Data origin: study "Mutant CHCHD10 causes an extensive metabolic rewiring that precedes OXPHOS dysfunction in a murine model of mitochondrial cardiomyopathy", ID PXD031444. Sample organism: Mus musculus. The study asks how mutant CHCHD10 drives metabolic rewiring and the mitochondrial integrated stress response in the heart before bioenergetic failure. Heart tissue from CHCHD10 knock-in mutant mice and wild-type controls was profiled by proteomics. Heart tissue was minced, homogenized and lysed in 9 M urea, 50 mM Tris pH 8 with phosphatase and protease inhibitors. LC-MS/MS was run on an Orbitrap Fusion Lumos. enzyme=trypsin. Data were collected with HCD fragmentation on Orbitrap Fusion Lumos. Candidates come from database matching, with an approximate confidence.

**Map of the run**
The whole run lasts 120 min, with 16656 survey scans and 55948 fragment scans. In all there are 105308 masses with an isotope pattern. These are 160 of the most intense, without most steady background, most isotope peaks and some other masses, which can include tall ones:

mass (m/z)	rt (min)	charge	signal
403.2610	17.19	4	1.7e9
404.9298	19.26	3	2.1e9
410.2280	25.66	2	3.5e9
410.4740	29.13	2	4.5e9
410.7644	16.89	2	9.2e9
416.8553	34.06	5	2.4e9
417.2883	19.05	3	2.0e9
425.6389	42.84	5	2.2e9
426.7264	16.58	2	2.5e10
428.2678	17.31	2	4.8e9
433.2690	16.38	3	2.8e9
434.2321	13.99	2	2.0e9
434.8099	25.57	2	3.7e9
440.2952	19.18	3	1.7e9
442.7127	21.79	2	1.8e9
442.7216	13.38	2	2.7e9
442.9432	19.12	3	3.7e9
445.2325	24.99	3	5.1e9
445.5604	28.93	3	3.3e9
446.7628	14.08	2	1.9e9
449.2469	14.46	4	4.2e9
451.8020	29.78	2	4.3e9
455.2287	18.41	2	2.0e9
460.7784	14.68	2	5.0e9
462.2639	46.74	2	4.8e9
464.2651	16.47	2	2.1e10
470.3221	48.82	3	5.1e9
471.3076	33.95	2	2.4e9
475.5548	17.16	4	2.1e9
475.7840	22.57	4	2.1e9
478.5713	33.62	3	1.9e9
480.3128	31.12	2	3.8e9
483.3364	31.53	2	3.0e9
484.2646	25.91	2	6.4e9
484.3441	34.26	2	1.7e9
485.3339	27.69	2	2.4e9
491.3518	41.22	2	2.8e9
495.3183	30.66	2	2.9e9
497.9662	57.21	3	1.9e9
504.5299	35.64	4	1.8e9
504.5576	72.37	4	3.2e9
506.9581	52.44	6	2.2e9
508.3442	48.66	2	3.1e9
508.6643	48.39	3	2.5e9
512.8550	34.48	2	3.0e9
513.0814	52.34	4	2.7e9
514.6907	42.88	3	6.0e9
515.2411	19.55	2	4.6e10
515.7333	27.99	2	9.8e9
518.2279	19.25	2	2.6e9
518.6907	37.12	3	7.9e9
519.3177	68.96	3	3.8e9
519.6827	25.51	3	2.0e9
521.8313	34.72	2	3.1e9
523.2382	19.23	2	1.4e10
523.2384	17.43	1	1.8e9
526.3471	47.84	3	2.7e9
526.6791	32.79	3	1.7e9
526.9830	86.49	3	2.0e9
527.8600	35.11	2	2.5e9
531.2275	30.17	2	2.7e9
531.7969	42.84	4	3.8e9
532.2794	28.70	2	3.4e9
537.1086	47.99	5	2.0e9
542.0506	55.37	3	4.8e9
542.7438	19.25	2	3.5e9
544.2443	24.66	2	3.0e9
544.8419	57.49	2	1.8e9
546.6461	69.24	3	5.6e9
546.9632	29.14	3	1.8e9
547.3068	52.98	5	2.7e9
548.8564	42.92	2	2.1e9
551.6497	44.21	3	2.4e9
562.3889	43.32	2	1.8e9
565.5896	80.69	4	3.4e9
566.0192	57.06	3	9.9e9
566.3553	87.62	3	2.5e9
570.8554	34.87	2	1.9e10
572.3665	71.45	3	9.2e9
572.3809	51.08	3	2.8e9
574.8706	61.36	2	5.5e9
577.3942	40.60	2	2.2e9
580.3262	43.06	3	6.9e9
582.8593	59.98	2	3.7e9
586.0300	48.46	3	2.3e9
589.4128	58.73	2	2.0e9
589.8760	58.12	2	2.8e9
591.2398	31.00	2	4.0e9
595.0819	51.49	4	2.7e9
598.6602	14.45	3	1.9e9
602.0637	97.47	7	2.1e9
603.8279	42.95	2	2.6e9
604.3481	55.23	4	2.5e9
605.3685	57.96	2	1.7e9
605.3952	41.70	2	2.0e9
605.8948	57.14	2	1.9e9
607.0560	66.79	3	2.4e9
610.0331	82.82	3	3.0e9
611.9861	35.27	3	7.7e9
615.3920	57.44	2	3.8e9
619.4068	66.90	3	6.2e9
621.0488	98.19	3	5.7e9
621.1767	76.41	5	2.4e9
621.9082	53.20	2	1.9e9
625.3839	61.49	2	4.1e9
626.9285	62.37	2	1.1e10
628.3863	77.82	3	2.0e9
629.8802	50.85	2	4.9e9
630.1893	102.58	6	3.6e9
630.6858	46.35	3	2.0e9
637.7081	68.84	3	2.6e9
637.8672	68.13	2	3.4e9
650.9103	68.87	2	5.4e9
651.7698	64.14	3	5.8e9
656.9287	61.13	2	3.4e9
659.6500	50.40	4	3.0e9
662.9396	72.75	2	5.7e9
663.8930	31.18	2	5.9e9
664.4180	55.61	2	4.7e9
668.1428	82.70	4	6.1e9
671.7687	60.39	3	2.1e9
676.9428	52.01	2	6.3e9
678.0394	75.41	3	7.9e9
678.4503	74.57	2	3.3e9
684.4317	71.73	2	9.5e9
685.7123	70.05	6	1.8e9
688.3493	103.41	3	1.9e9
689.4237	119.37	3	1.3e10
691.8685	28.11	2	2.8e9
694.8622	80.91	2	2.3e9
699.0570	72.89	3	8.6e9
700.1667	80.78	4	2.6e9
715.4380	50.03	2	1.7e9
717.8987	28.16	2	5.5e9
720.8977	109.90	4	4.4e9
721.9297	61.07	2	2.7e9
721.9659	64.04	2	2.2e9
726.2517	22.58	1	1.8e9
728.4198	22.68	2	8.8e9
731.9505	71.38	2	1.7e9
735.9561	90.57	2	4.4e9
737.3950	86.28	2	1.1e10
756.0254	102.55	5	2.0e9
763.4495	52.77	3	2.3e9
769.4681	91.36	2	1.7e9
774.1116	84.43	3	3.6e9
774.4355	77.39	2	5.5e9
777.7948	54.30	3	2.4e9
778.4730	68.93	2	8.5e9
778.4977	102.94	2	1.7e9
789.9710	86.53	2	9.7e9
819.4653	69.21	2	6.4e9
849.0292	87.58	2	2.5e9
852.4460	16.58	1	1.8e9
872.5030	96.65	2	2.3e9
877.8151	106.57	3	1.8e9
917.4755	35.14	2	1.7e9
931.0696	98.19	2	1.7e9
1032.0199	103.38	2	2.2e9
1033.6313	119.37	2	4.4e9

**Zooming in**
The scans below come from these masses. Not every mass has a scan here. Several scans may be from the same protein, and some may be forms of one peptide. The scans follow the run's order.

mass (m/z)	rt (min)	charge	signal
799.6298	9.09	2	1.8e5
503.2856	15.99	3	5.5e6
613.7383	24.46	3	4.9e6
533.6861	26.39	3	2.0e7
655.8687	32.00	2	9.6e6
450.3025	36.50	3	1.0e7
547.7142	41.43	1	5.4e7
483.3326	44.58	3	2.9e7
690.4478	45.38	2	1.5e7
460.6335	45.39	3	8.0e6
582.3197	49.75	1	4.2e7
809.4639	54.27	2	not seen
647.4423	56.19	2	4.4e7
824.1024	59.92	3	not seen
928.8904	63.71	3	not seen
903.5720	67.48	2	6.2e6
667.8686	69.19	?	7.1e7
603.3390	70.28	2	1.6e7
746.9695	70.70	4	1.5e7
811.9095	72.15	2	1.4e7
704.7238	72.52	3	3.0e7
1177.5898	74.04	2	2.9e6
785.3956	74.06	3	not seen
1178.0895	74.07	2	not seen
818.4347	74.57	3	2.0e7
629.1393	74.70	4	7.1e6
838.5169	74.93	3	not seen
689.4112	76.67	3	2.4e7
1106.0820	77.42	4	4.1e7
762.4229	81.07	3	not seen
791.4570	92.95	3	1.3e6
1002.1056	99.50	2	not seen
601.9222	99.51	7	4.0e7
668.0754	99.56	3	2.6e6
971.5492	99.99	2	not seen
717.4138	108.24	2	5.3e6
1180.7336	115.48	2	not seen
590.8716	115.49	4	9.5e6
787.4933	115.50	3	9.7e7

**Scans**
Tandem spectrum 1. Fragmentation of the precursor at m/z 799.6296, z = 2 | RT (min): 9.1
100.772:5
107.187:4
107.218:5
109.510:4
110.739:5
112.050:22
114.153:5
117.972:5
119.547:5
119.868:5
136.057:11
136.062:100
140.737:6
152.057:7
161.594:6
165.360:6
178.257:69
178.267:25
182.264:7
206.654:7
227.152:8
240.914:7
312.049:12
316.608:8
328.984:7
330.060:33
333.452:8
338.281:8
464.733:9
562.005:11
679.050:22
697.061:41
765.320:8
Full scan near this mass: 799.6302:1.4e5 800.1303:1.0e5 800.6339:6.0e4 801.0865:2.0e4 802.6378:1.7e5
Ranked matches: none found

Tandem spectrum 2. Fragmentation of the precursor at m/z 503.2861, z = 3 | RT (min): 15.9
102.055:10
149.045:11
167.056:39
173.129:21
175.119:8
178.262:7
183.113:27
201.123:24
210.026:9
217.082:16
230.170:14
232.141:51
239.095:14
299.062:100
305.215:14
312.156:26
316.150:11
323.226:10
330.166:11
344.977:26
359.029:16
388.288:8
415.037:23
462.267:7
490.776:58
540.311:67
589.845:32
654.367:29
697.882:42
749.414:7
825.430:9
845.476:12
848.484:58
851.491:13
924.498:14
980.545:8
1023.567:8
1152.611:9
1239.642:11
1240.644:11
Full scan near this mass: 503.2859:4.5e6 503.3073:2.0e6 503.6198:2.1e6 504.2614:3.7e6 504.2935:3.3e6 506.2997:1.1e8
Ranked matches:
* LSEVVGSGK[+304.2071]DGR	0.99
Source protein: Lipoamide acyltransferase component of branched-chain alpha-keto acid dehydrogenase complex, mitochondrial (Dbt, P53395)
Peak identities: 102.055: imm(E), 173.129: a2, 175.119: y1, 183.113: b2-H2O, 201.123: b2, 217.082: int(SE), 232.141: y2, 305.215: tag ion, 312.156: b3-H2O, 316.150: int(SEV), 330.166: b3, 462.267: y6++, 490.776: y7++, 540.311: y8++, 589.845: y9++, 654.367: y10++, 697.882: y11++, 980.545: y7

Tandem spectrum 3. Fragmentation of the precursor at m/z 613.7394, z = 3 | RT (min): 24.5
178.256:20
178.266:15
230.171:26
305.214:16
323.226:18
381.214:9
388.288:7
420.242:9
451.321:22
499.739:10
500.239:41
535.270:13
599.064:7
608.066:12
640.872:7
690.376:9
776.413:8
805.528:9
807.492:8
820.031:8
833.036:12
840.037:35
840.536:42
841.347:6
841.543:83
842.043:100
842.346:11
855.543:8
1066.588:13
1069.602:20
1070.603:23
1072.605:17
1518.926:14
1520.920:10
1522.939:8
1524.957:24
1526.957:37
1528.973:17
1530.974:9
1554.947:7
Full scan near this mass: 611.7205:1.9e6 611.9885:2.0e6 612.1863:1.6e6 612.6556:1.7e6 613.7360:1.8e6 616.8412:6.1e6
Ranked matches:
* [+304.2071]-LK[+304.2071]STPRPK[+304.2071]	0.60
Source protein: Large ribosomal subunit protein uL1 (Rpl10a, P53026), if the peptide is right
Peak identities: 305.214: tag ion, 451.321: y1, 608.066: precursor-NH3+++

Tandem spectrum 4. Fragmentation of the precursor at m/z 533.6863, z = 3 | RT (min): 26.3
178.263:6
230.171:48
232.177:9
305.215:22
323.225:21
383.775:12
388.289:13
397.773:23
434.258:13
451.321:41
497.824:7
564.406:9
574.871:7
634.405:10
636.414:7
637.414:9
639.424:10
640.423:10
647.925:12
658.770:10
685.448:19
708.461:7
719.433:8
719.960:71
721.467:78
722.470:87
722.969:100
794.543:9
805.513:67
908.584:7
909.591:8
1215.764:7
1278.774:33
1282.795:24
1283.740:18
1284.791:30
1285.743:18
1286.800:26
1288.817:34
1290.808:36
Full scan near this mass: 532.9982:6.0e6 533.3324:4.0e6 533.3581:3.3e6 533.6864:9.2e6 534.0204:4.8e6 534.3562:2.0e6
Ranked matches:
* [+304.2071]-GK[+304.2071]PGSIK[+304.2071]	0.99
Source protein: Purkinje cell protein 4-like protein 1 (Pcp4l1, Q6W8Q3)
Peak identities: 305.215: tag ion, 397.773: b2++, 451.321: y1, 564.406: y2, 574.871: b6++, 634.405: y3-NH3, 708.461: y4, 794.543: b2, 805.513: y5

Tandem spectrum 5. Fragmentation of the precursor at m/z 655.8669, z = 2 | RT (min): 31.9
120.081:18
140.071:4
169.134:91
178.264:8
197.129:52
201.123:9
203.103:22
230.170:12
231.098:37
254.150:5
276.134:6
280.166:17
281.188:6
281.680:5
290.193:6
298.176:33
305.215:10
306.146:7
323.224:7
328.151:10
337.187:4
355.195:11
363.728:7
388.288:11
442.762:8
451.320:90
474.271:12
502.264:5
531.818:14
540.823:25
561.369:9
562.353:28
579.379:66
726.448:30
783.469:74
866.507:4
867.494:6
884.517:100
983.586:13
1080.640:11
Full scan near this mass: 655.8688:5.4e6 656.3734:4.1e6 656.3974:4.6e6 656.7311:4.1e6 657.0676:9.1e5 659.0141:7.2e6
Ranked matches:
* TEPVTGFQK[+304.2071]	0.99
Source protein: Lipoamide acyltransferase component of branched-chain alpha-keto acid dehydrogenase complex, mitochondrial (Dbt, P53395)
Peak identities: 120.081: imm(F), 169.134: int(PV-CO), 197.129: int(PV), 201.123: int(VT), 203.103: a2, 231.098: b2, 276.134: int(FQ), 280.166: int(PVT-H2O), 298.176: int(PVT), 305.215: tag ion, 306.146: int(TGF), 328.151: b3, 355.195: int(PVTG), 442.762: y5++, 451.320: y1, 502.264: int(PVTGF), 531.818: y7-H2O++, 540.823: y7++, 561.369: y2-H2O, 562.353: y2-NH3, 579.379: y2, 726.448: y3, 783.469: y4, 866.507: y5-H2O, 867.494: y5-NH3, 884.517: y5, 983.586: y6, 1080.640: y7

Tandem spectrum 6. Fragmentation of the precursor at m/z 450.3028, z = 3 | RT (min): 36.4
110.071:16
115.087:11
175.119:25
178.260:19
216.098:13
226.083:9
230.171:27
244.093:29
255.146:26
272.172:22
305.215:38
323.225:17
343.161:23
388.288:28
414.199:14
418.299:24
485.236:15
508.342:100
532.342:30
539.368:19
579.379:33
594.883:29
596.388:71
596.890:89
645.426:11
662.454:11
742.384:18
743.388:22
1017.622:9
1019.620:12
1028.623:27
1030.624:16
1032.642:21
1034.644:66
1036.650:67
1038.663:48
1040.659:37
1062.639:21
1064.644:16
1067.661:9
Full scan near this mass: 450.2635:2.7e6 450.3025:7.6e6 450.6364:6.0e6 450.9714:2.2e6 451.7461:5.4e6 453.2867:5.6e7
Ranked matches: no confident match

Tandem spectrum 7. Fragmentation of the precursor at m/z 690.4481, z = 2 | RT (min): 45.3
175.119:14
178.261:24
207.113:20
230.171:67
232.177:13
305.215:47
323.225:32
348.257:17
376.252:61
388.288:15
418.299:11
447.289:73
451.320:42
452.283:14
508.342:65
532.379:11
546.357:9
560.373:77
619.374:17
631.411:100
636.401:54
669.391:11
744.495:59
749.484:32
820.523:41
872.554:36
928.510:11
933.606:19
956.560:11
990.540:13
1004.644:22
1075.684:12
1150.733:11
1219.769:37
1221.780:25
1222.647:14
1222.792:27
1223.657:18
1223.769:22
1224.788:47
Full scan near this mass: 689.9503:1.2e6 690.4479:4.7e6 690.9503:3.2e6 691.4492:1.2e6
Ranked matches:
* [+304.2071]-AALAIQGK[+304.2071]	0.99
Source protein: Purkinje cell protein 4-like protein 1 (Pcp4l1, Q6W8Q3)
Peak identities: 305.215: tag ion, 348.257: a1, 376.252: b1, 447.289: b2, 451.320: y1, 508.342: y2, 532.379: a3, 560.373: b3, 619.374: y3-NH3, 631.411: b4, 636.401: y3, 744.495: b5, 749.484: y4, 820.523: y5, 872.554: b6, 933.606: y6, 1004.644: y7

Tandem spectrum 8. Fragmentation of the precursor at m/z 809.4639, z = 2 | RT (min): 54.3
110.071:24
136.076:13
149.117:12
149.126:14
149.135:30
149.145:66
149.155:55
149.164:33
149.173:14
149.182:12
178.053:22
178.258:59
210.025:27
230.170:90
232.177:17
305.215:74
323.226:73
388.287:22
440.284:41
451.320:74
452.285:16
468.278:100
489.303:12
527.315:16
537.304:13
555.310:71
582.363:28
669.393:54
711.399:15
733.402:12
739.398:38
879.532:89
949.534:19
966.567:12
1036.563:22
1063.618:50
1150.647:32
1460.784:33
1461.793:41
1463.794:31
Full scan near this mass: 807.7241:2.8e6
Ranked matches:
* [+304.2071]-YSPSPLSMK[+304.2071]	0.99
Source protein: [Pyruvate dehydrogenase (acetyl-transferring)] kinase isozyme 4, mitochondrial (Pdk4, O70571)
Peak identities: 136.076: imm(Y), 305.215: tag ion, 440.284: a1, 451.320: y1, 468.278: b1, 527.315: a2, 537.304: b2-H2O, 555.310: b2, 582.363: y2, 669.393: y3, 711.399: a4, 739.398: b4, 879.532: y5, 949.534: b6, 966.567: y6, 1036.563: b7, 1063.618: y7, 1150.647: y8

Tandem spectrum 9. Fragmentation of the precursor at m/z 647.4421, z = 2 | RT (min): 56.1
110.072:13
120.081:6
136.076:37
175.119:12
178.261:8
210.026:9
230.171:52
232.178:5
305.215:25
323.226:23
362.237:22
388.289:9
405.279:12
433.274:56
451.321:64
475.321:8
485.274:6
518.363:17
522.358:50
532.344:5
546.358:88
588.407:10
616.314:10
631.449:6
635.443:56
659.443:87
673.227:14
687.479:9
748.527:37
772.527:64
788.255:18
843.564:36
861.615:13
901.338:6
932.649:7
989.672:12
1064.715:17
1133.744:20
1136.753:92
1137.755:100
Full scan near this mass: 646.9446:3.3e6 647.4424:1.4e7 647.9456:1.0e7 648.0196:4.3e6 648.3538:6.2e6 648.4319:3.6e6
Ranked matches:
* [+304.2071]-GAIILAK[+304.2071]	0.99
Source protein: Small ribosomal subunit protein uS5 (Rps2, P25444)
Peak identities: 305.215: tag ion, 362.237: b1, 405.279: a2, 433.274: b2, 451.321: y1, 518.363: a3, 522.358: y2, 546.358: b3, 631.449: a4, 635.443: y3, 659.443: b4, 748.527: y4, 772.527: b5, 843.564: b6, 861.615: y5, 932.649: y6

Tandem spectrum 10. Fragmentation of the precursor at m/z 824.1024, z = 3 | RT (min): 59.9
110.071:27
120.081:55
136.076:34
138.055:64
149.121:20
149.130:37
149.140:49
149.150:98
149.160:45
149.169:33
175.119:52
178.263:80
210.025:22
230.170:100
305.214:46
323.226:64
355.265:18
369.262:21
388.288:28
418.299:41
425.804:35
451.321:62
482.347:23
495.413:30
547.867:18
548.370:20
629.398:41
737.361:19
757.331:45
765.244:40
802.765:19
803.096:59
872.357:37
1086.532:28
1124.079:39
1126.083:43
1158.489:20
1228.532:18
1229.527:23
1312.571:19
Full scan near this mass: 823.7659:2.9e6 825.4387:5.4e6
Ranked matches:
* [+304.2071]-K[+304.2071]LLMM[+15.9949]AGIDDC[+57.0215]YTSAR at M+1	0.98
Source protein: Small ribosomal subunit protein uS5 (Rps2, P25444)
Peak identities: 136.076: imm(Y), 175.119: y1, 305.214: tag ion, 369.262: b1++, 425.804: b2++, 482.347: b3++, 547.867: b4++, 548.370: b4++ 13C, 757.331: y6, 872.357: y7, 1228.532: y11, 1229.527: y11 13C

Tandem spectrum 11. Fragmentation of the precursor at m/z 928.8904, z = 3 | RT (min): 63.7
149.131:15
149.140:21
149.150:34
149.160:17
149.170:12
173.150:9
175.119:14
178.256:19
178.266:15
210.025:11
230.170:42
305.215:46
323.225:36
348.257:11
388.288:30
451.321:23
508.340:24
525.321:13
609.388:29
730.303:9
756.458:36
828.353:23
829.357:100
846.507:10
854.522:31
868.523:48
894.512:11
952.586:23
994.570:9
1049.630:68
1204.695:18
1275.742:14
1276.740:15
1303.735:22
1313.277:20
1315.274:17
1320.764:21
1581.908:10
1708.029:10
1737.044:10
Ranked matches:
* [+304.2071]-DRTFPTPIAK[+304.2071]PPVFTGK[+304.2071]	0.90
Source protein: Lipoamide acyltransferase component of branched-chain alpha-keto acid dehydrogenase complex, mitochondrial (Dbt, P53395)
Peak identities: 305.215: tag ion, 451.321: y1, 508.340: y2, 525.321: y7++, 609.388: y3, 756.458: y4, 868.523: b10++, 952.586: y6, 1049.630: y7, 1275.742: a9, 1276.740: a9 13C, 1303.735: b9

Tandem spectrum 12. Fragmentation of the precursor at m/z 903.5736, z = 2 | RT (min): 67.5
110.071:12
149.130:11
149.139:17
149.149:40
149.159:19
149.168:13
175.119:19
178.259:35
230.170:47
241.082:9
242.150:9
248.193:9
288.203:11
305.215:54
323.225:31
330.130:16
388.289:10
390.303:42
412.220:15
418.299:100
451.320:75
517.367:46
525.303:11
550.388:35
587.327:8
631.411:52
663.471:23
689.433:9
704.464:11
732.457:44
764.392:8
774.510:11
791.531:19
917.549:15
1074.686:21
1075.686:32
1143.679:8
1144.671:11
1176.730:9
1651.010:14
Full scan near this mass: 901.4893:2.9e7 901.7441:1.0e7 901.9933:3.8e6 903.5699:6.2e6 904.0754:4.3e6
Ranked matches:
* [+304.2071]-LVNTPSVQLVK[+304.2071]	0.99
Source protein: [Pyruvate dehydrogenase (acetyl-transferring)] kinase isozyme 4, mitochondrial (Pdk4, O70571)
Peak identities: 242.150: int(QL), 305.215: tag ion, 390.303: a1, 412.220: int(VNTP), 418.299: b1, 451.320: y1, 517.367: b2, 525.303: int(PSVQL), 550.388: y2, 631.411: b3, 663.471: y3, 704.464: a4, 732.457: b4, 774.510: y4-NH3, 791.531: y4, 1074.686: y7, 1143.679: b8

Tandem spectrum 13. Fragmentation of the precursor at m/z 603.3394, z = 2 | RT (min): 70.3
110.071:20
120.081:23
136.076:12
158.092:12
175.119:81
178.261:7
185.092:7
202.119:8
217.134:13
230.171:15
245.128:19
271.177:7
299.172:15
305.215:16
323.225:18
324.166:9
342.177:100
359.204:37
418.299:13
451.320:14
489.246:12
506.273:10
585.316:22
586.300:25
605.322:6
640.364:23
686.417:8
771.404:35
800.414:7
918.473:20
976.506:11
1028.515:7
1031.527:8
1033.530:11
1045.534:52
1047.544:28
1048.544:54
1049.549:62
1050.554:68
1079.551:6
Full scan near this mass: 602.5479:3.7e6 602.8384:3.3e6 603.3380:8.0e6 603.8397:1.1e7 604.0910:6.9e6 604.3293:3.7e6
Ranked matches:
* [+304.2071]-TSFMFLR	0.99
Source protein: [Pyruvate dehydrogenase (acetyl-transferring)] kinase isozyme 1, mitochondrial (Pdk1, Q8BFP9)
Peak identities: 120.081: imm(F), 158.092: y1-NH3, 175.119: y1, 271.177: y2-NH3, 305.215: tag ion, 640.364: b3, 771.404: b4, 800.414: y6, 918.473: b5

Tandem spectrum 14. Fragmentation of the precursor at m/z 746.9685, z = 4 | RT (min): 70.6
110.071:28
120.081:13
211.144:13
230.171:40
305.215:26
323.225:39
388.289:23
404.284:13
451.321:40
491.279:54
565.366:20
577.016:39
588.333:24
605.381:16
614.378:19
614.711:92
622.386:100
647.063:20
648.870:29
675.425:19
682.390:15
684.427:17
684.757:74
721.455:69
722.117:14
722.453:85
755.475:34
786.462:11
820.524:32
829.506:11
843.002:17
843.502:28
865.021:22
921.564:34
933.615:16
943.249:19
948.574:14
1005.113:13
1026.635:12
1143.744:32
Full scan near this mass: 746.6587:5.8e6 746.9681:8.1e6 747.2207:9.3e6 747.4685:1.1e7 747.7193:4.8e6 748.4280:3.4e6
Ranked matches:
* [+304.2071]-VK[+304.2071]SEEDK[+304.2071]IPLLVVGNK[+304.2071]	0.99
Source protein: Ras-related protein Ral-B (Ralb, Q9JIW9)
Peak identities: 211.144: int(IP), 305.215: tag ion, 404.284: b1, 451.321: y1, 565.366: y2, 577.016: b7+++, 614.711: b8+++, 622.386: y3, 647.063: b9+++, 648.870: b6++, 684.757: b10+++, 721.455: y4, 722.453: b11+++, 755.475: b12+++, 820.524: y5, 865.021: b7++, 921.564: b8++, 933.615: y6, 1026.635: b10++, 1143.744: y8

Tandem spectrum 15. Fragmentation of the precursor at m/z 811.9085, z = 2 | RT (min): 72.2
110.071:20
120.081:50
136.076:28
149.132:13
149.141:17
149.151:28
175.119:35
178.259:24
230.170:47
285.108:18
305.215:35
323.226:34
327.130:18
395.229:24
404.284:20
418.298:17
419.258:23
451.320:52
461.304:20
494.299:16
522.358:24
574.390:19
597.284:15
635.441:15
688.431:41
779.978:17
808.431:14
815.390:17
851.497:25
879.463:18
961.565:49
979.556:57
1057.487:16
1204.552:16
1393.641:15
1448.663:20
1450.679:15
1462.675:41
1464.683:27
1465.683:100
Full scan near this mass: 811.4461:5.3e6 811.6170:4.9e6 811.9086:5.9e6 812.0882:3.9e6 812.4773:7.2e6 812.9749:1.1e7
Ranked matches:
* [+304.2071]-NFNQAFGFMSR	0.99
Source protein: Pterin-4-alpha-carbinolamine dehydratase 2 (Pcbd2, Q9CZL5)
Peak identities: 120.081: imm(F), 175.119: y1, 305.215: tag ion, 419.258: b1, 597.284: y5, 808.431: b4, 815.390: y7, 879.463: b5, 1057.487: y9, 1204.552: y10

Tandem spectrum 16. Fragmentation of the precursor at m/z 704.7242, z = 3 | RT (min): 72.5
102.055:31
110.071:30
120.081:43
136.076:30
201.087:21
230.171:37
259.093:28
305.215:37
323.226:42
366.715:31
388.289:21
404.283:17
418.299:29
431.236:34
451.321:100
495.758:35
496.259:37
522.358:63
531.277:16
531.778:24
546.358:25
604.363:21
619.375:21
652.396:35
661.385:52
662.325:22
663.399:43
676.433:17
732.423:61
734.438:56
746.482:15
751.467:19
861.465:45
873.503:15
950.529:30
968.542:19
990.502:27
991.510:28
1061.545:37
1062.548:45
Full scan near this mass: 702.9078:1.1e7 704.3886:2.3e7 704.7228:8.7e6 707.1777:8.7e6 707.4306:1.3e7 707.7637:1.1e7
Ranked matches:
* [+304.2071]-STGLAFSLYQAM[+15.9949]AK[+304.2071]	0.90
Source protein: Serpin H1 (Serpinh1, P19324)
Peak identities: 120.081: imm(F), 136.076: imm(Y), 305.215: tag ion, 451.321: y1, 522.358: y2, 663.399: b4, 676.433: y4-CH4SO, 734.438: b5, 950.529: b7-H2O, 968.542: b7

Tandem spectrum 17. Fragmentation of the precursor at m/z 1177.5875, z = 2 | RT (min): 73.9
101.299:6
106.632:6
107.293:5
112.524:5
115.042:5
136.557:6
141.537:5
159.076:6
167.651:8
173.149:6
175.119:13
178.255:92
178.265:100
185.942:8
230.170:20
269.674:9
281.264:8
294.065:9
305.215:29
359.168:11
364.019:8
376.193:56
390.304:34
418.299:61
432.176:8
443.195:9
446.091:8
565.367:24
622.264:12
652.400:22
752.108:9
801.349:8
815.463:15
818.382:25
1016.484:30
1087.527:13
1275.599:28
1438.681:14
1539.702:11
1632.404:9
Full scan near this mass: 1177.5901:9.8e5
Ranked matches:
* [+304.2071]-LFSYTYSTAPTPVMDNSR	0.99
Source protein: [Pyruvate dehydrogenase (acetyl-transferring)] kinase isozyme 4, mitochondrial (Pdk4, O70571)
Peak identities: 175.119: y1, 305.215: tag ion, 359.168: y3-NH3, 376.193: y3, 390.304: a1, 418.299: b1, 443.195: int(PVMD), 565.367: b2, 622.264: y5, 652.400: b3, 801.349: y7-NH3, 815.463: b4, 818.382: y7, 1016.484: y9, 1087.527: y10, 1275.599: y12, 1539.702: y14

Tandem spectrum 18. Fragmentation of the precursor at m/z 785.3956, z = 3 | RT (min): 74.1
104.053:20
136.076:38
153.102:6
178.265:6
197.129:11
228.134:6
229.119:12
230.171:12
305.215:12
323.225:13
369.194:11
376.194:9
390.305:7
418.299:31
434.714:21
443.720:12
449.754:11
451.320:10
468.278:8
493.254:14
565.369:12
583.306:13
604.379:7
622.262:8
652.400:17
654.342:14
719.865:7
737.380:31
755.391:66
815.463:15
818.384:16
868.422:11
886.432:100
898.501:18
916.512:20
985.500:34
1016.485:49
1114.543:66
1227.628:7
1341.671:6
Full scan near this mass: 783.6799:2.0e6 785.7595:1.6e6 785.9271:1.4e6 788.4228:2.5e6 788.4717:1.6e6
The same neutral mass as scan 17, at another charge and at about the same time. The peaks in common include that scan's b1, b2, b3, b4, y3, y5, y7 and y9.
Ranked matches:
* [+304.2071]-LFSYTYSTAPTPVMDNSR	0.99
Source protein: [Pyruvate dehydrogenase (acetyl-transferring)] kinase isozyme 4, mitochondrial (Pdk4, O70571)
Peak identities: 104.053: imm(M), 136.076: imm(Y), 305.215: tag ion, 376.194: y3, 390.305: a1, 418.299: b1, 565.369: b2, 622.262: y5, 652.400: b3, 815.463: b4, 818.384: y7, 898.501: b5-H2O, 916.512: b5, 1016.485: y9

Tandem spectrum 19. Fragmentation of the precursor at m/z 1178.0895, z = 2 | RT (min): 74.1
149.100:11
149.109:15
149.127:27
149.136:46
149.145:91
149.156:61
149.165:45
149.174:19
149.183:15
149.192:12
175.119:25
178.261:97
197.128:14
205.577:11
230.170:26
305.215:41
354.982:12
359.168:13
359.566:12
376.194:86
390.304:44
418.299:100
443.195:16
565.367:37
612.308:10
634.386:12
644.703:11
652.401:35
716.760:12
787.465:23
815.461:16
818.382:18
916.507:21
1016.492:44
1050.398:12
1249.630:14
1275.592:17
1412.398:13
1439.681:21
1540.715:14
Ranked matches:
* [+304.2071]-LFSYTYSTAPTPVMDNSR at M+1	0.99
Source protein: [Pyruvate dehydrogenase (acetyl-transferring)] kinase isozyme 4, mitochondrial (Pdk4, O70571)
Peak identities: 175.119: y1, 197.128: int(PV), 305.215: tag ion, 359.168: y3-NH3, 376.194: y3, 390.304: a1, 418.299: b1, 443.195: int(PVMD), 565.367: b2, 634.386: b3-H2O, 652.401: b3, 787.465: a4, 815.461: b4, 818.382: y7, 916.507: b5, 1016.492: y9, 1249.630: b8-H2O, 1275.592: y12

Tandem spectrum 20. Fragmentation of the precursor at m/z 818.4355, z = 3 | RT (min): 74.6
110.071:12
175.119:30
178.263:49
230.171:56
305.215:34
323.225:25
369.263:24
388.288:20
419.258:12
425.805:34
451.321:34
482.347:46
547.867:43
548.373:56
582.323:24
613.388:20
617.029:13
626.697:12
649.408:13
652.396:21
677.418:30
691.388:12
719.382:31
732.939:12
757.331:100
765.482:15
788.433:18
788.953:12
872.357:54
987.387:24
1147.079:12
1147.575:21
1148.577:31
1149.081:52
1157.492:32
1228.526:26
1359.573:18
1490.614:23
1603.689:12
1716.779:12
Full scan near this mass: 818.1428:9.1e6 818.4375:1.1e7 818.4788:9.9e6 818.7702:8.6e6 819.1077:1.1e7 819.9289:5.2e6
Ranked matches:
* [+304.2071]-K[+304.2071]LLMMAGIDDC[+57.0215]YTSAR	0.99
Source protein: Small ribosomal subunit protein uS5 (Rps2, P25444)
Peak identities: 175.119: y1, 305.215: tag ion, 369.263: b1++, 425.805: b2++, 482.347: b3++, 547.867: b4++, 548.373: b4++ 13C, 613.388: b5++, 677.418: b7++, 757.331: y6, 872.357: y7, 987.387: y8, 1157.492: y10, 1228.526: y11, 1359.573: y12, 1490.614: y13, 1603.689: y14, 1716.779: y15

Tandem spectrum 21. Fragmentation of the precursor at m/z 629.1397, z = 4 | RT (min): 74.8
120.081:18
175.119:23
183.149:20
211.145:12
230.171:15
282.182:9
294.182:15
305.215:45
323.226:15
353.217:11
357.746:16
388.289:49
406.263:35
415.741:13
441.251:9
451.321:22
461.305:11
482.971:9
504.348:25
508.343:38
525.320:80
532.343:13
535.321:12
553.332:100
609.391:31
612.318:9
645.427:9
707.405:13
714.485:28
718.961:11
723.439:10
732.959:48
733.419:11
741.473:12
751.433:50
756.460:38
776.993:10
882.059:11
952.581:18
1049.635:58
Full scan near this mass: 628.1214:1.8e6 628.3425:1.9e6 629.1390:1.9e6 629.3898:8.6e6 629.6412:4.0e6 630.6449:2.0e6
Relative to scan 11, this peptide measures about 271.12 Da lighter. Shared peaks include that scan's y1, y2, y3, y4, y6, y7 and y7++. Moved by the same mass, divided by the ion's charge: scan 11's b10++ to 732.959 (b8++ here).
Ranked matches:
* [+304.2071]-TFPTPIAK[+304.2071]PPVFTGK[+304.2071]	0.99
Source protein: Lipoamide acyltransferase component of branched-chain alpha-keto acid dehydrogenase complex, mitochondrial (Dbt, P53395)
Peak identities: 120.081: imm(F), 183.149: int(PI-CO), 211.145: int(PI), 282.182: int(PIA), 294.182: int(PPV), 305.215: tag ion, 406.263: b1, 441.251: int(PPVF), 451.321: y1, 504.348: int(AK[+304.2071]), 508.343: y2, 525.320: y7++, 535.321: b2-H2O, 553.332: b2, 609.391: y3, 714.485: int(PIAK[+304.2071]), 723.439: a4, 732.959: b8++, 733.419: b4-H2O, 741.473: y8++, 751.433: b4, 756.460: y4, 776.993: y9++, 882.059: y11++, 952.581: y6, 1049.635: y7

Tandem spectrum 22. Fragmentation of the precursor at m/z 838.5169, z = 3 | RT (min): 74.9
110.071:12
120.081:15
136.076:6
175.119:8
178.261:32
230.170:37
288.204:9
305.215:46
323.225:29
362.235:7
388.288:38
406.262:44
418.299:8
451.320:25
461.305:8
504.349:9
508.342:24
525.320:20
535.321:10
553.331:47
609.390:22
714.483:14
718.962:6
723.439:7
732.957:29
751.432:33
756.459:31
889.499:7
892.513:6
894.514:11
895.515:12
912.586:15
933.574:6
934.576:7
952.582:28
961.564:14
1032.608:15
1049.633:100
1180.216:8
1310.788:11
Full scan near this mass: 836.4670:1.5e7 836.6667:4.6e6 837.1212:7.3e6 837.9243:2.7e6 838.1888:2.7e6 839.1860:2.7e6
The same neutral mass as scan 21, at another charge and at about the same time. The peaks in common include that scan's b8++, y1, y2, y3, y4, y6, y7 and y7++.
Ranked matches:
* [+304.2071]-TFPTPIAK[+304.2071]PPVFTGK[+304.2071]	0.99
Source protein: Lipoamide acyltransferase component of branched-chain alpha-keto acid dehydrogenase complex, mitochondrial (Dbt, P53395)
Peak identities: 120.081: imm(F), 305.215: tag ion, 406.262: b1, 451.320: y1, 504.349: int(AK[+304.2071]), 508.342: y2, 525.320: y7++, 535.321: b2-H2O, 553.331: b2, 609.390: y3, 714.483: int(PIAK[+304.2071]), 723.439: a4, 732.957: b8++, 751.432: b4, 756.459: y4, 912.586: int(PTPIAK[+304.2071]), 933.574: a6, 934.576: y6-H2O, 952.582: y6, 961.564: b6, 1032.608: b7, 1049.633: y7

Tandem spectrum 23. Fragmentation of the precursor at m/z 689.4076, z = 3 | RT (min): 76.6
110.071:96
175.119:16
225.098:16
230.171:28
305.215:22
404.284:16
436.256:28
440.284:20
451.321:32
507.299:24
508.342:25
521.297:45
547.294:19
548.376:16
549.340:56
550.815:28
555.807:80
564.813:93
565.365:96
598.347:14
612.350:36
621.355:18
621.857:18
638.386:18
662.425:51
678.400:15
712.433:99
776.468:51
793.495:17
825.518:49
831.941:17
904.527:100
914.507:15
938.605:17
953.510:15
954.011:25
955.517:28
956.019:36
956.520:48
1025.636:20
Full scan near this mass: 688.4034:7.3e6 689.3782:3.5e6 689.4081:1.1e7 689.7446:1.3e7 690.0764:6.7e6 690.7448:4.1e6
Ranked matches:
* [+304.2071]-MLLNQHSLLFGGK[+304.2071]	0.99
Source protein: [Pyruvate dehydrogenase (acetyl-transferring)] kinase isozyme 1, mitochondrial (Pdk1, Q8BFP9)
Peak identities: 110.071: imm(H), 225.098: int(HS), 305.215: tag ion, 436.256: b1, 451.321: y1, 508.342: y2, 521.297: b6++, 549.340: b2, 555.807: b7-H2O++, 564.813: b7++, 565.365: y3, 612.350: b8-H2O++, 621.355: b8++, 621.857: b8++ 13C, 662.425: b3, 712.433: y4, 776.468: b4, 825.518: y5, 904.527: b5, 938.605: y6, 1025.636: y7

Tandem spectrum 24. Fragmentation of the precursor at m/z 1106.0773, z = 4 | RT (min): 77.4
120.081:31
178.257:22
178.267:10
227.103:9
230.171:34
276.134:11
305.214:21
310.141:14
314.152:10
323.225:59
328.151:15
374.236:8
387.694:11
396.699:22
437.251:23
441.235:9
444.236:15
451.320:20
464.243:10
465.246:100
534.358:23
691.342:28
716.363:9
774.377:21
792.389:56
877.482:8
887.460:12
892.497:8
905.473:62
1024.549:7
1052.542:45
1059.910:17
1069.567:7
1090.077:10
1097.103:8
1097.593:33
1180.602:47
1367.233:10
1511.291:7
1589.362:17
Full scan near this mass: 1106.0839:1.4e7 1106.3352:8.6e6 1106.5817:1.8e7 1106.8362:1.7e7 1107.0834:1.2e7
Ranked matches: no confident match

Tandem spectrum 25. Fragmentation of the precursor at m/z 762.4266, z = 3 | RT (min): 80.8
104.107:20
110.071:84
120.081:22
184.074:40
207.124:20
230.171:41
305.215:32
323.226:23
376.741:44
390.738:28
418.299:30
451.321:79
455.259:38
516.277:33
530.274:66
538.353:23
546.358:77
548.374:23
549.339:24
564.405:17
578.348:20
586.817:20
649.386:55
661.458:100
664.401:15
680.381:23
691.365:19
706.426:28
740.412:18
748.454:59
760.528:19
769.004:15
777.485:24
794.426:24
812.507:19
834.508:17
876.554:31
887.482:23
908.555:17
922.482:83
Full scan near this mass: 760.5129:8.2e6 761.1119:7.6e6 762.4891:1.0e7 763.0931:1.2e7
Ranked matches:
* [+304.2071]-MLMNQHILIFSDSK[+304.2071]	0.99
Source protein: [Pyruvate dehydrogenase (acetyl-transferring)] kinase isozyme 4, mitochondrial (Pdk4, O70571)
Peak identities: 110.071: imm(H), 120.081: imm(F), 305.215: tag ion, 451.321: y1, 530.274: b6++, 538.353: y2, 549.339: b2, 586.817: b7++, 680.381: b3, 740.412: y4, 794.426: b4, 887.482: y5, 922.482: b5

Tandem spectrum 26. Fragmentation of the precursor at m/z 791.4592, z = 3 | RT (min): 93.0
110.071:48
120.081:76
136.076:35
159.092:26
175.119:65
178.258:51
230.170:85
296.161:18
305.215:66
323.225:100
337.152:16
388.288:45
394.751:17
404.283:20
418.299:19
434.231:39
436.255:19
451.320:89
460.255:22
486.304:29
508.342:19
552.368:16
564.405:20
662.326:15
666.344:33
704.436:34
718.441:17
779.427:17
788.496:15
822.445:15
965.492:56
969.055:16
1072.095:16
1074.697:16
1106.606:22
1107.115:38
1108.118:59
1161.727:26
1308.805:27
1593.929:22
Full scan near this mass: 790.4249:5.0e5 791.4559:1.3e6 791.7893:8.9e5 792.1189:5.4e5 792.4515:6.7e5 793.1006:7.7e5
Ranked matches:
* [+304.2071]-MTELADVFSGVK[+304.2071]PLTR	0.99
Source protein: WASH complex subunit 5 (Washc5, Q8C2E7)
Peak identities: 120.081: imm(F), 175.119: y1, 305.215: tag ion, 436.255: b1, 486.304: y4, 666.344: b3, 704.436: y10++, 779.427: b4, 965.492: b6, 969.055: y15++, 1074.697: y7, 1161.727: y8, 1308.805: y9, 1593.929: y12

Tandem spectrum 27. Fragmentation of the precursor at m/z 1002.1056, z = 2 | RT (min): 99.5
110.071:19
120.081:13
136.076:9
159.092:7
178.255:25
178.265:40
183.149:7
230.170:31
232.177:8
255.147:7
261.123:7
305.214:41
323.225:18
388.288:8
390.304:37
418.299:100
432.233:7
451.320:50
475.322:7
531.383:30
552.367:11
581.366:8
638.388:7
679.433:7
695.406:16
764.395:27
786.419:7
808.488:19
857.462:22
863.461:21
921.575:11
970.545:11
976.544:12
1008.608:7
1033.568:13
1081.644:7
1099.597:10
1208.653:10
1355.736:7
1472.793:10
Ranked matches:
* [+304.2071]-IYGGILSLSEITK[+304.2071] at M+1	0.99
Source protein: Plasma kallikrein (Klkb1, P26262)
Peak identities: 136.076: imm(Y), 305.214: tag ion, 390.304: a1, 418.299: b1, 451.320: y1, 552.367: y2, 581.366: b2, 638.388: b3, 695.406: b4, 808.488: b5, 921.575: b6, 1008.608: b7, 1081.644: y7

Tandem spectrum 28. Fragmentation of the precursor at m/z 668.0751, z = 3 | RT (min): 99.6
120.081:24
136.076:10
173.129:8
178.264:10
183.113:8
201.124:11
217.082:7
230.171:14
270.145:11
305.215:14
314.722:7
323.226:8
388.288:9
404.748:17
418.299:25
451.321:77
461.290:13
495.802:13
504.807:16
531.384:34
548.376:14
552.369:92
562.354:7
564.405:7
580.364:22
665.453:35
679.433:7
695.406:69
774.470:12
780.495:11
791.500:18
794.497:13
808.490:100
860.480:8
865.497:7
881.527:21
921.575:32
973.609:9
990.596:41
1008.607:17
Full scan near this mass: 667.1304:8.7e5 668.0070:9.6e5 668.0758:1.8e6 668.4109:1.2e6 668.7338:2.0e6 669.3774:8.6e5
Ranked matches:
* [+304.2071]-IYGGILSLSEITK[+304.2071]	0.99
Source protein: Plasma kallikrein (Klkb1, P26262)
Peak identities: 136.076: imm(Y), 173.129: int(LS-CO), 183.113: int(LS-H2O), 201.124: int(LS), 217.082: int(SE), 305.215: tag ion, 418.299: b1, 451.321: y1, 552.369: y2, 665.453: y3, 695.406: b4, 780.495: a5, 794.497: y4, 808.490: b5, 881.527: y5, 921.575: b6, 990.596: b7-H2O, 1008.607: b7

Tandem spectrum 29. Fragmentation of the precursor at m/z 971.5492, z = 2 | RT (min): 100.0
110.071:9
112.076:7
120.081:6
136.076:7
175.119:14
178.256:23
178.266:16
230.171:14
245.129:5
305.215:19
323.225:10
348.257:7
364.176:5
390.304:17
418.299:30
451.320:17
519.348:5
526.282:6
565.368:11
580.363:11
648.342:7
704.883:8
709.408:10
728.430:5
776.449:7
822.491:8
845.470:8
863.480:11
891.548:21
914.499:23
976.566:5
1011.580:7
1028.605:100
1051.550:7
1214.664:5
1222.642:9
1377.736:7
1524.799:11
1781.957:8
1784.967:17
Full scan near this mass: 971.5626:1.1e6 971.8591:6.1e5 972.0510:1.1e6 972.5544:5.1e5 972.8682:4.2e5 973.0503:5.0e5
Ranked matches:
* [+304.2071]-LFYADHPFIFLVR	0.99
Source protein: Serpin H1 (Serpinh1, P19324)
Peak identities: 110.071: imm(H), 120.081: imm(F), 136.076: imm(Y), 175.119: y1, 245.129: int(PF), 305.215: tag ion, 390.304: a1, 418.299: b1, 526.282: b6++, 565.368: b2, 648.342: b8++, 704.883: b9++, 728.430: b3, 891.548: y7, 914.499: b5, 1011.580: y8-NH3, 1028.605: y8, 1051.550: b6, 1214.664: y10, 1377.736: y11, 1524.799: y12

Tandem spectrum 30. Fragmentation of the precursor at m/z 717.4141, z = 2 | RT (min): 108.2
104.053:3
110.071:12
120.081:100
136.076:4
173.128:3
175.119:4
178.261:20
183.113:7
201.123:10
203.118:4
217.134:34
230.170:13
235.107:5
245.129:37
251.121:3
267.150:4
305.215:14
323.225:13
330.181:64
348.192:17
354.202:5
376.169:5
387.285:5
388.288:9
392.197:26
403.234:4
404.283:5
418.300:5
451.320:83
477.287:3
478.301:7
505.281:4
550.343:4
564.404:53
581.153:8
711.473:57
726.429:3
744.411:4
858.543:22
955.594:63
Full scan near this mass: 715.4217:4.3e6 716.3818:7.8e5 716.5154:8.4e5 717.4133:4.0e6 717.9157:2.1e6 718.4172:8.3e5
Ranked matches:
* LSFMPFFLK[+304.2071]	0.99
Source protein: Lipoamide acyltransferase component of branched-chain alpha-keto acid dehydrogenase complex, mitochondrial (Dbt, P53395)
Peak identities: 104.053: imm(M), 120.081: imm(F), 173.128: a2, 183.113: b2-H2O, 201.123: b2, 217.134: int(PF-CO), 235.107: int(SF), 245.129: int(PF), 305.215: tag ion, 330.181: b3-H2O, 348.192: b3, 376.169: int(FMP), 392.197: int(PFF), 451.320: y1, 478.301: y5++, 505.281: int(PFFL), 564.404: y2, 711.473: y3, 858.543: y4, 955.594: y5

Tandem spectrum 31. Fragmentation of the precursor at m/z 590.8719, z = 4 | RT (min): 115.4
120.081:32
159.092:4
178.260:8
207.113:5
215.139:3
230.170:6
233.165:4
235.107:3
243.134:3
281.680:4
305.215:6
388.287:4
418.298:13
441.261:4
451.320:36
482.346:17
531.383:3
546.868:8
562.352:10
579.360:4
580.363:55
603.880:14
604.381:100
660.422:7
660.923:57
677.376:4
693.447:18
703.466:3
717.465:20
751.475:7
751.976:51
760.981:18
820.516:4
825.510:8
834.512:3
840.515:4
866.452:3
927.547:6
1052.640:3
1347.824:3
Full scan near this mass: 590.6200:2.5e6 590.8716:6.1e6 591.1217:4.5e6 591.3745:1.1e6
Ranked matches:
* [+304.2071]-ILK[+304.2071]EDILSFLEK[+304.2071]	0.99
Source protein: Lipoamide acyltransferase component of branched-chain alpha-keto acid dehydrogenase complex, mitochondrial (Dbt, P53395)
Peak identities: 120.081: imm(F), 207.113: int(SF-CO), 215.139: int(LE-CO), 235.107: int(SF), 243.134: int(LE), 281.680: y2-H2O++, 305.215: tag ion, 418.298: b1, 451.320: y1, 482.346: b3++, 531.383: b2, 546.868: b4++, 562.352: y2-H2O, 580.363: y2, 604.381: b5++, 660.923: b6++, 677.376: int(K[+304.2071]ED), 693.447: y3, 717.465: b7++, 751.976: b8-H2O++, 760.981: b8++, 825.510: b9-H2O++, 834.512: b9++, 840.515: y4, 927.547: y5

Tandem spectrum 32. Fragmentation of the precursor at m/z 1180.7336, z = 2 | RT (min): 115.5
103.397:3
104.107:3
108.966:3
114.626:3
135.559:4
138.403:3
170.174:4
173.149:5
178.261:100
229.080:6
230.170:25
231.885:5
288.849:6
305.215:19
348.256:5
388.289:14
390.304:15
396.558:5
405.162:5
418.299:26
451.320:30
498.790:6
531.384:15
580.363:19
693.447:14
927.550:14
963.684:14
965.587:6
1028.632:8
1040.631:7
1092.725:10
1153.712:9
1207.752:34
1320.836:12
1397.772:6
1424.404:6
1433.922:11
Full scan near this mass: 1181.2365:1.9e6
Same neutral mass as scan 31, at another charge and at about the same time. Shared peaks include scan 31's b1, b2, y1, y2, y3 and y5.
Ranked matches:
* [+304.2071]-ILK[+304.2071]EDILSFLEK[+304.2071]	0.99
Source protein: Lipoamide acyltransferase component of branched-chain alpha-keto acid dehydrogenase complex, mitochondrial (Dbt, P53395)
Peak identities: 305.215: tag ion, 390.304: a1, 418.299: b1, 451.320: y1, 531.384: b2, 580.363: y2, 693.447: y3, 927.550: y5, 963.684: b3, 1040.631: y6, 1092.725: b4, 1153.712: y7, 1207.752: b5, 1320.836: b6, 1433.922: b7

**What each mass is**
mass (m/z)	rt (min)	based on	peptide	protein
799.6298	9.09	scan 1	unlabelled	-
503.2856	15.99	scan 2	LSEVVGSGK[+304.2071]DGR	Dbt
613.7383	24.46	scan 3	[+304.2071]-LK[+304.2071]STPRPK[+304.2071] (uncertain)	Rpl10a, if the peptide is right
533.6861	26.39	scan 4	[+304.2071]-GK[+304.2071]PGSIK[+304.2071]	Pcp4l1
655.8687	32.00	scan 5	TEPVTGFQK[+304.2071]	Dbt
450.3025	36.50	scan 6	unlabelled	-
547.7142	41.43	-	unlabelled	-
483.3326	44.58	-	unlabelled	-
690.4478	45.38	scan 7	[+304.2071]-AALAIQGK[+304.2071]	Pcp4l1
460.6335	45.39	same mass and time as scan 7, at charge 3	[+304.2071]-AALAIQGK[+304.2071]	Pcp4l1
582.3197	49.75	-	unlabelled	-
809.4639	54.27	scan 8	[+304.2071]-YSPSPLSMK[+304.2071]	Pdk4
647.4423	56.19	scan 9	[+304.2071]-GAIILAK[+304.2071]	Rps2
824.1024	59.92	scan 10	[+304.2071]-K[+304.2071]LLMM[+15.9949]AGIDDC[+57.0215]YTSAR at M+1	Rps2
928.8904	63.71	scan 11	[+304.2071]-DRTFPTPIAK[+304.2071]PPVFTGK[+304.2071]	Dbt
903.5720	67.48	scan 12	[+304.2071]-LVNTPSVQLVK[+304.2071]	Pdk4
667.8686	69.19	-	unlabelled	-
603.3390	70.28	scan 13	[+304.2071]-TSFMFLR	Pdk1
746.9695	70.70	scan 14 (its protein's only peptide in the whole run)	[+304.2071]-VK[+304.2071]SEEDK[+304.2071]IPLLVVGNK[+304.2071]	Ralb (rests on one peptide)
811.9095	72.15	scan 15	[+304.2071]-NFNQAFGFMSR	Pcbd2
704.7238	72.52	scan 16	[+304.2071]-STGLAFSLYQAM[+15.9949]AK[+304.2071]	Serpinh1
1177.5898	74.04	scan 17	[+304.2071]-LFSYTYSTAPTPVMDNSR	Pdk4
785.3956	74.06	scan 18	[+304.2071]-LFSYTYSTAPTPVMDNSR	Pdk4
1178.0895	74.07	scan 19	[+304.2071]-LFSYTYSTAPTPVMDNSR at M+1	Pdk4
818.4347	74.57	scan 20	[+304.2071]-K[+304.2071]LLMMAGIDDC[+57.0215]YTSAR	Rps2
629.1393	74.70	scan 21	[+304.2071]-TFPTPIAK[+304.2071]PPVFTGK[+304.2071]	Dbt
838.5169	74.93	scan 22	[+304.2071]-TFPTPIAK[+304.2071]PPVFTGK[+304.2071]	Dbt
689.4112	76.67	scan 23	[+304.2071]-MLLNQHSLLFGGK[+304.2071]	Pdk1
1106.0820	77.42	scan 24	unlabelled	-
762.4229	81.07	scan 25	[+304.2071]-MLMNQHILIFSDSK[+304.2071]	Pdk4
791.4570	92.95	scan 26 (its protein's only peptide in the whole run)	[+304.2071]-MTELADVFSGVK[+304.2071]PLTR	Washc5 (rests on one peptide)
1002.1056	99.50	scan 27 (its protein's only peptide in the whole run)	[+304.2071]-IYGGILSLSEITK[+304.2071] at M+1	Klkb1 (rests on one peptide)
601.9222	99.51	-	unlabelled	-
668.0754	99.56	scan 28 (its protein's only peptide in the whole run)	[+304.2071]-IYGGILSLSEITK[+304.2071]	Klkb1 (rests on one peptide)
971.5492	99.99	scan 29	[+304.2071]-LFYADHPFIFLVR	Serpinh1
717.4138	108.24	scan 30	LSFMPFFLK[+304.2071]	Dbt
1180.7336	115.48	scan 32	[+304.2071]-ILK[+304.2071]EDILSFLEK[+304.2071]	Dbt
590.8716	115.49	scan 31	[+304.2071]-ILK[+304.2071]EDILSFLEK[+304.2071]	Dbt
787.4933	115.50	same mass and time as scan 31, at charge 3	[+304.2071]-ILK[+304.2071]EDILSFLEK[+304.2071]	Dbt

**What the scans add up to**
- Scans 2, 5, 11, 21, 22, 30, 31 and 32: 6 peptides of Lipoamide acyltransferase component of branched-chain alpha-keto acid dehydrogenase complex, mitochondrial (Dbt, P53395). These scans cover residues 188-211, 234-250, 253-261 and 305-313 of its 482 residues.
- Scans 4 and 7: 2 peptides of Purkinje cell protein 4-like protein 1 (Pcp4l1, Q6W8Q3). These scans cover residues 22-28 and 48-55 of its 68 residues.
- Scans 8, 12, 17, 18, 19 and 25: 4 peptides of [Pyruvate dehydrogenase (acetyl-transferring)] kinase isozyme 4, mitochondrial (Pdk4, O70571). These scans cover residues 30-38, 79-89, 171-184 and 306-323 of its 412 residues.
- Scans 9, 10 and 20: 2 peptides of Small ribosomal subunit protein uS5 (Rps2, P25444). These scans cover residues 153-159 and 212-227 of its 293 residues.
- Scans 13 and 23: 2 peptides of [Pyruvate dehydrogenase (acetyl-transferring)] kinase isozyme 1, mitochondrial (Pdk1, Q8BFP9). These scans cover residues 74-80 and 193-205 of its 434 residues.
- Scans 16 and 29: 2 peptides of Serpin H1 (Serpinh1, P19324). These scans cover residues 46-59 and 380-392 of its 417 residues.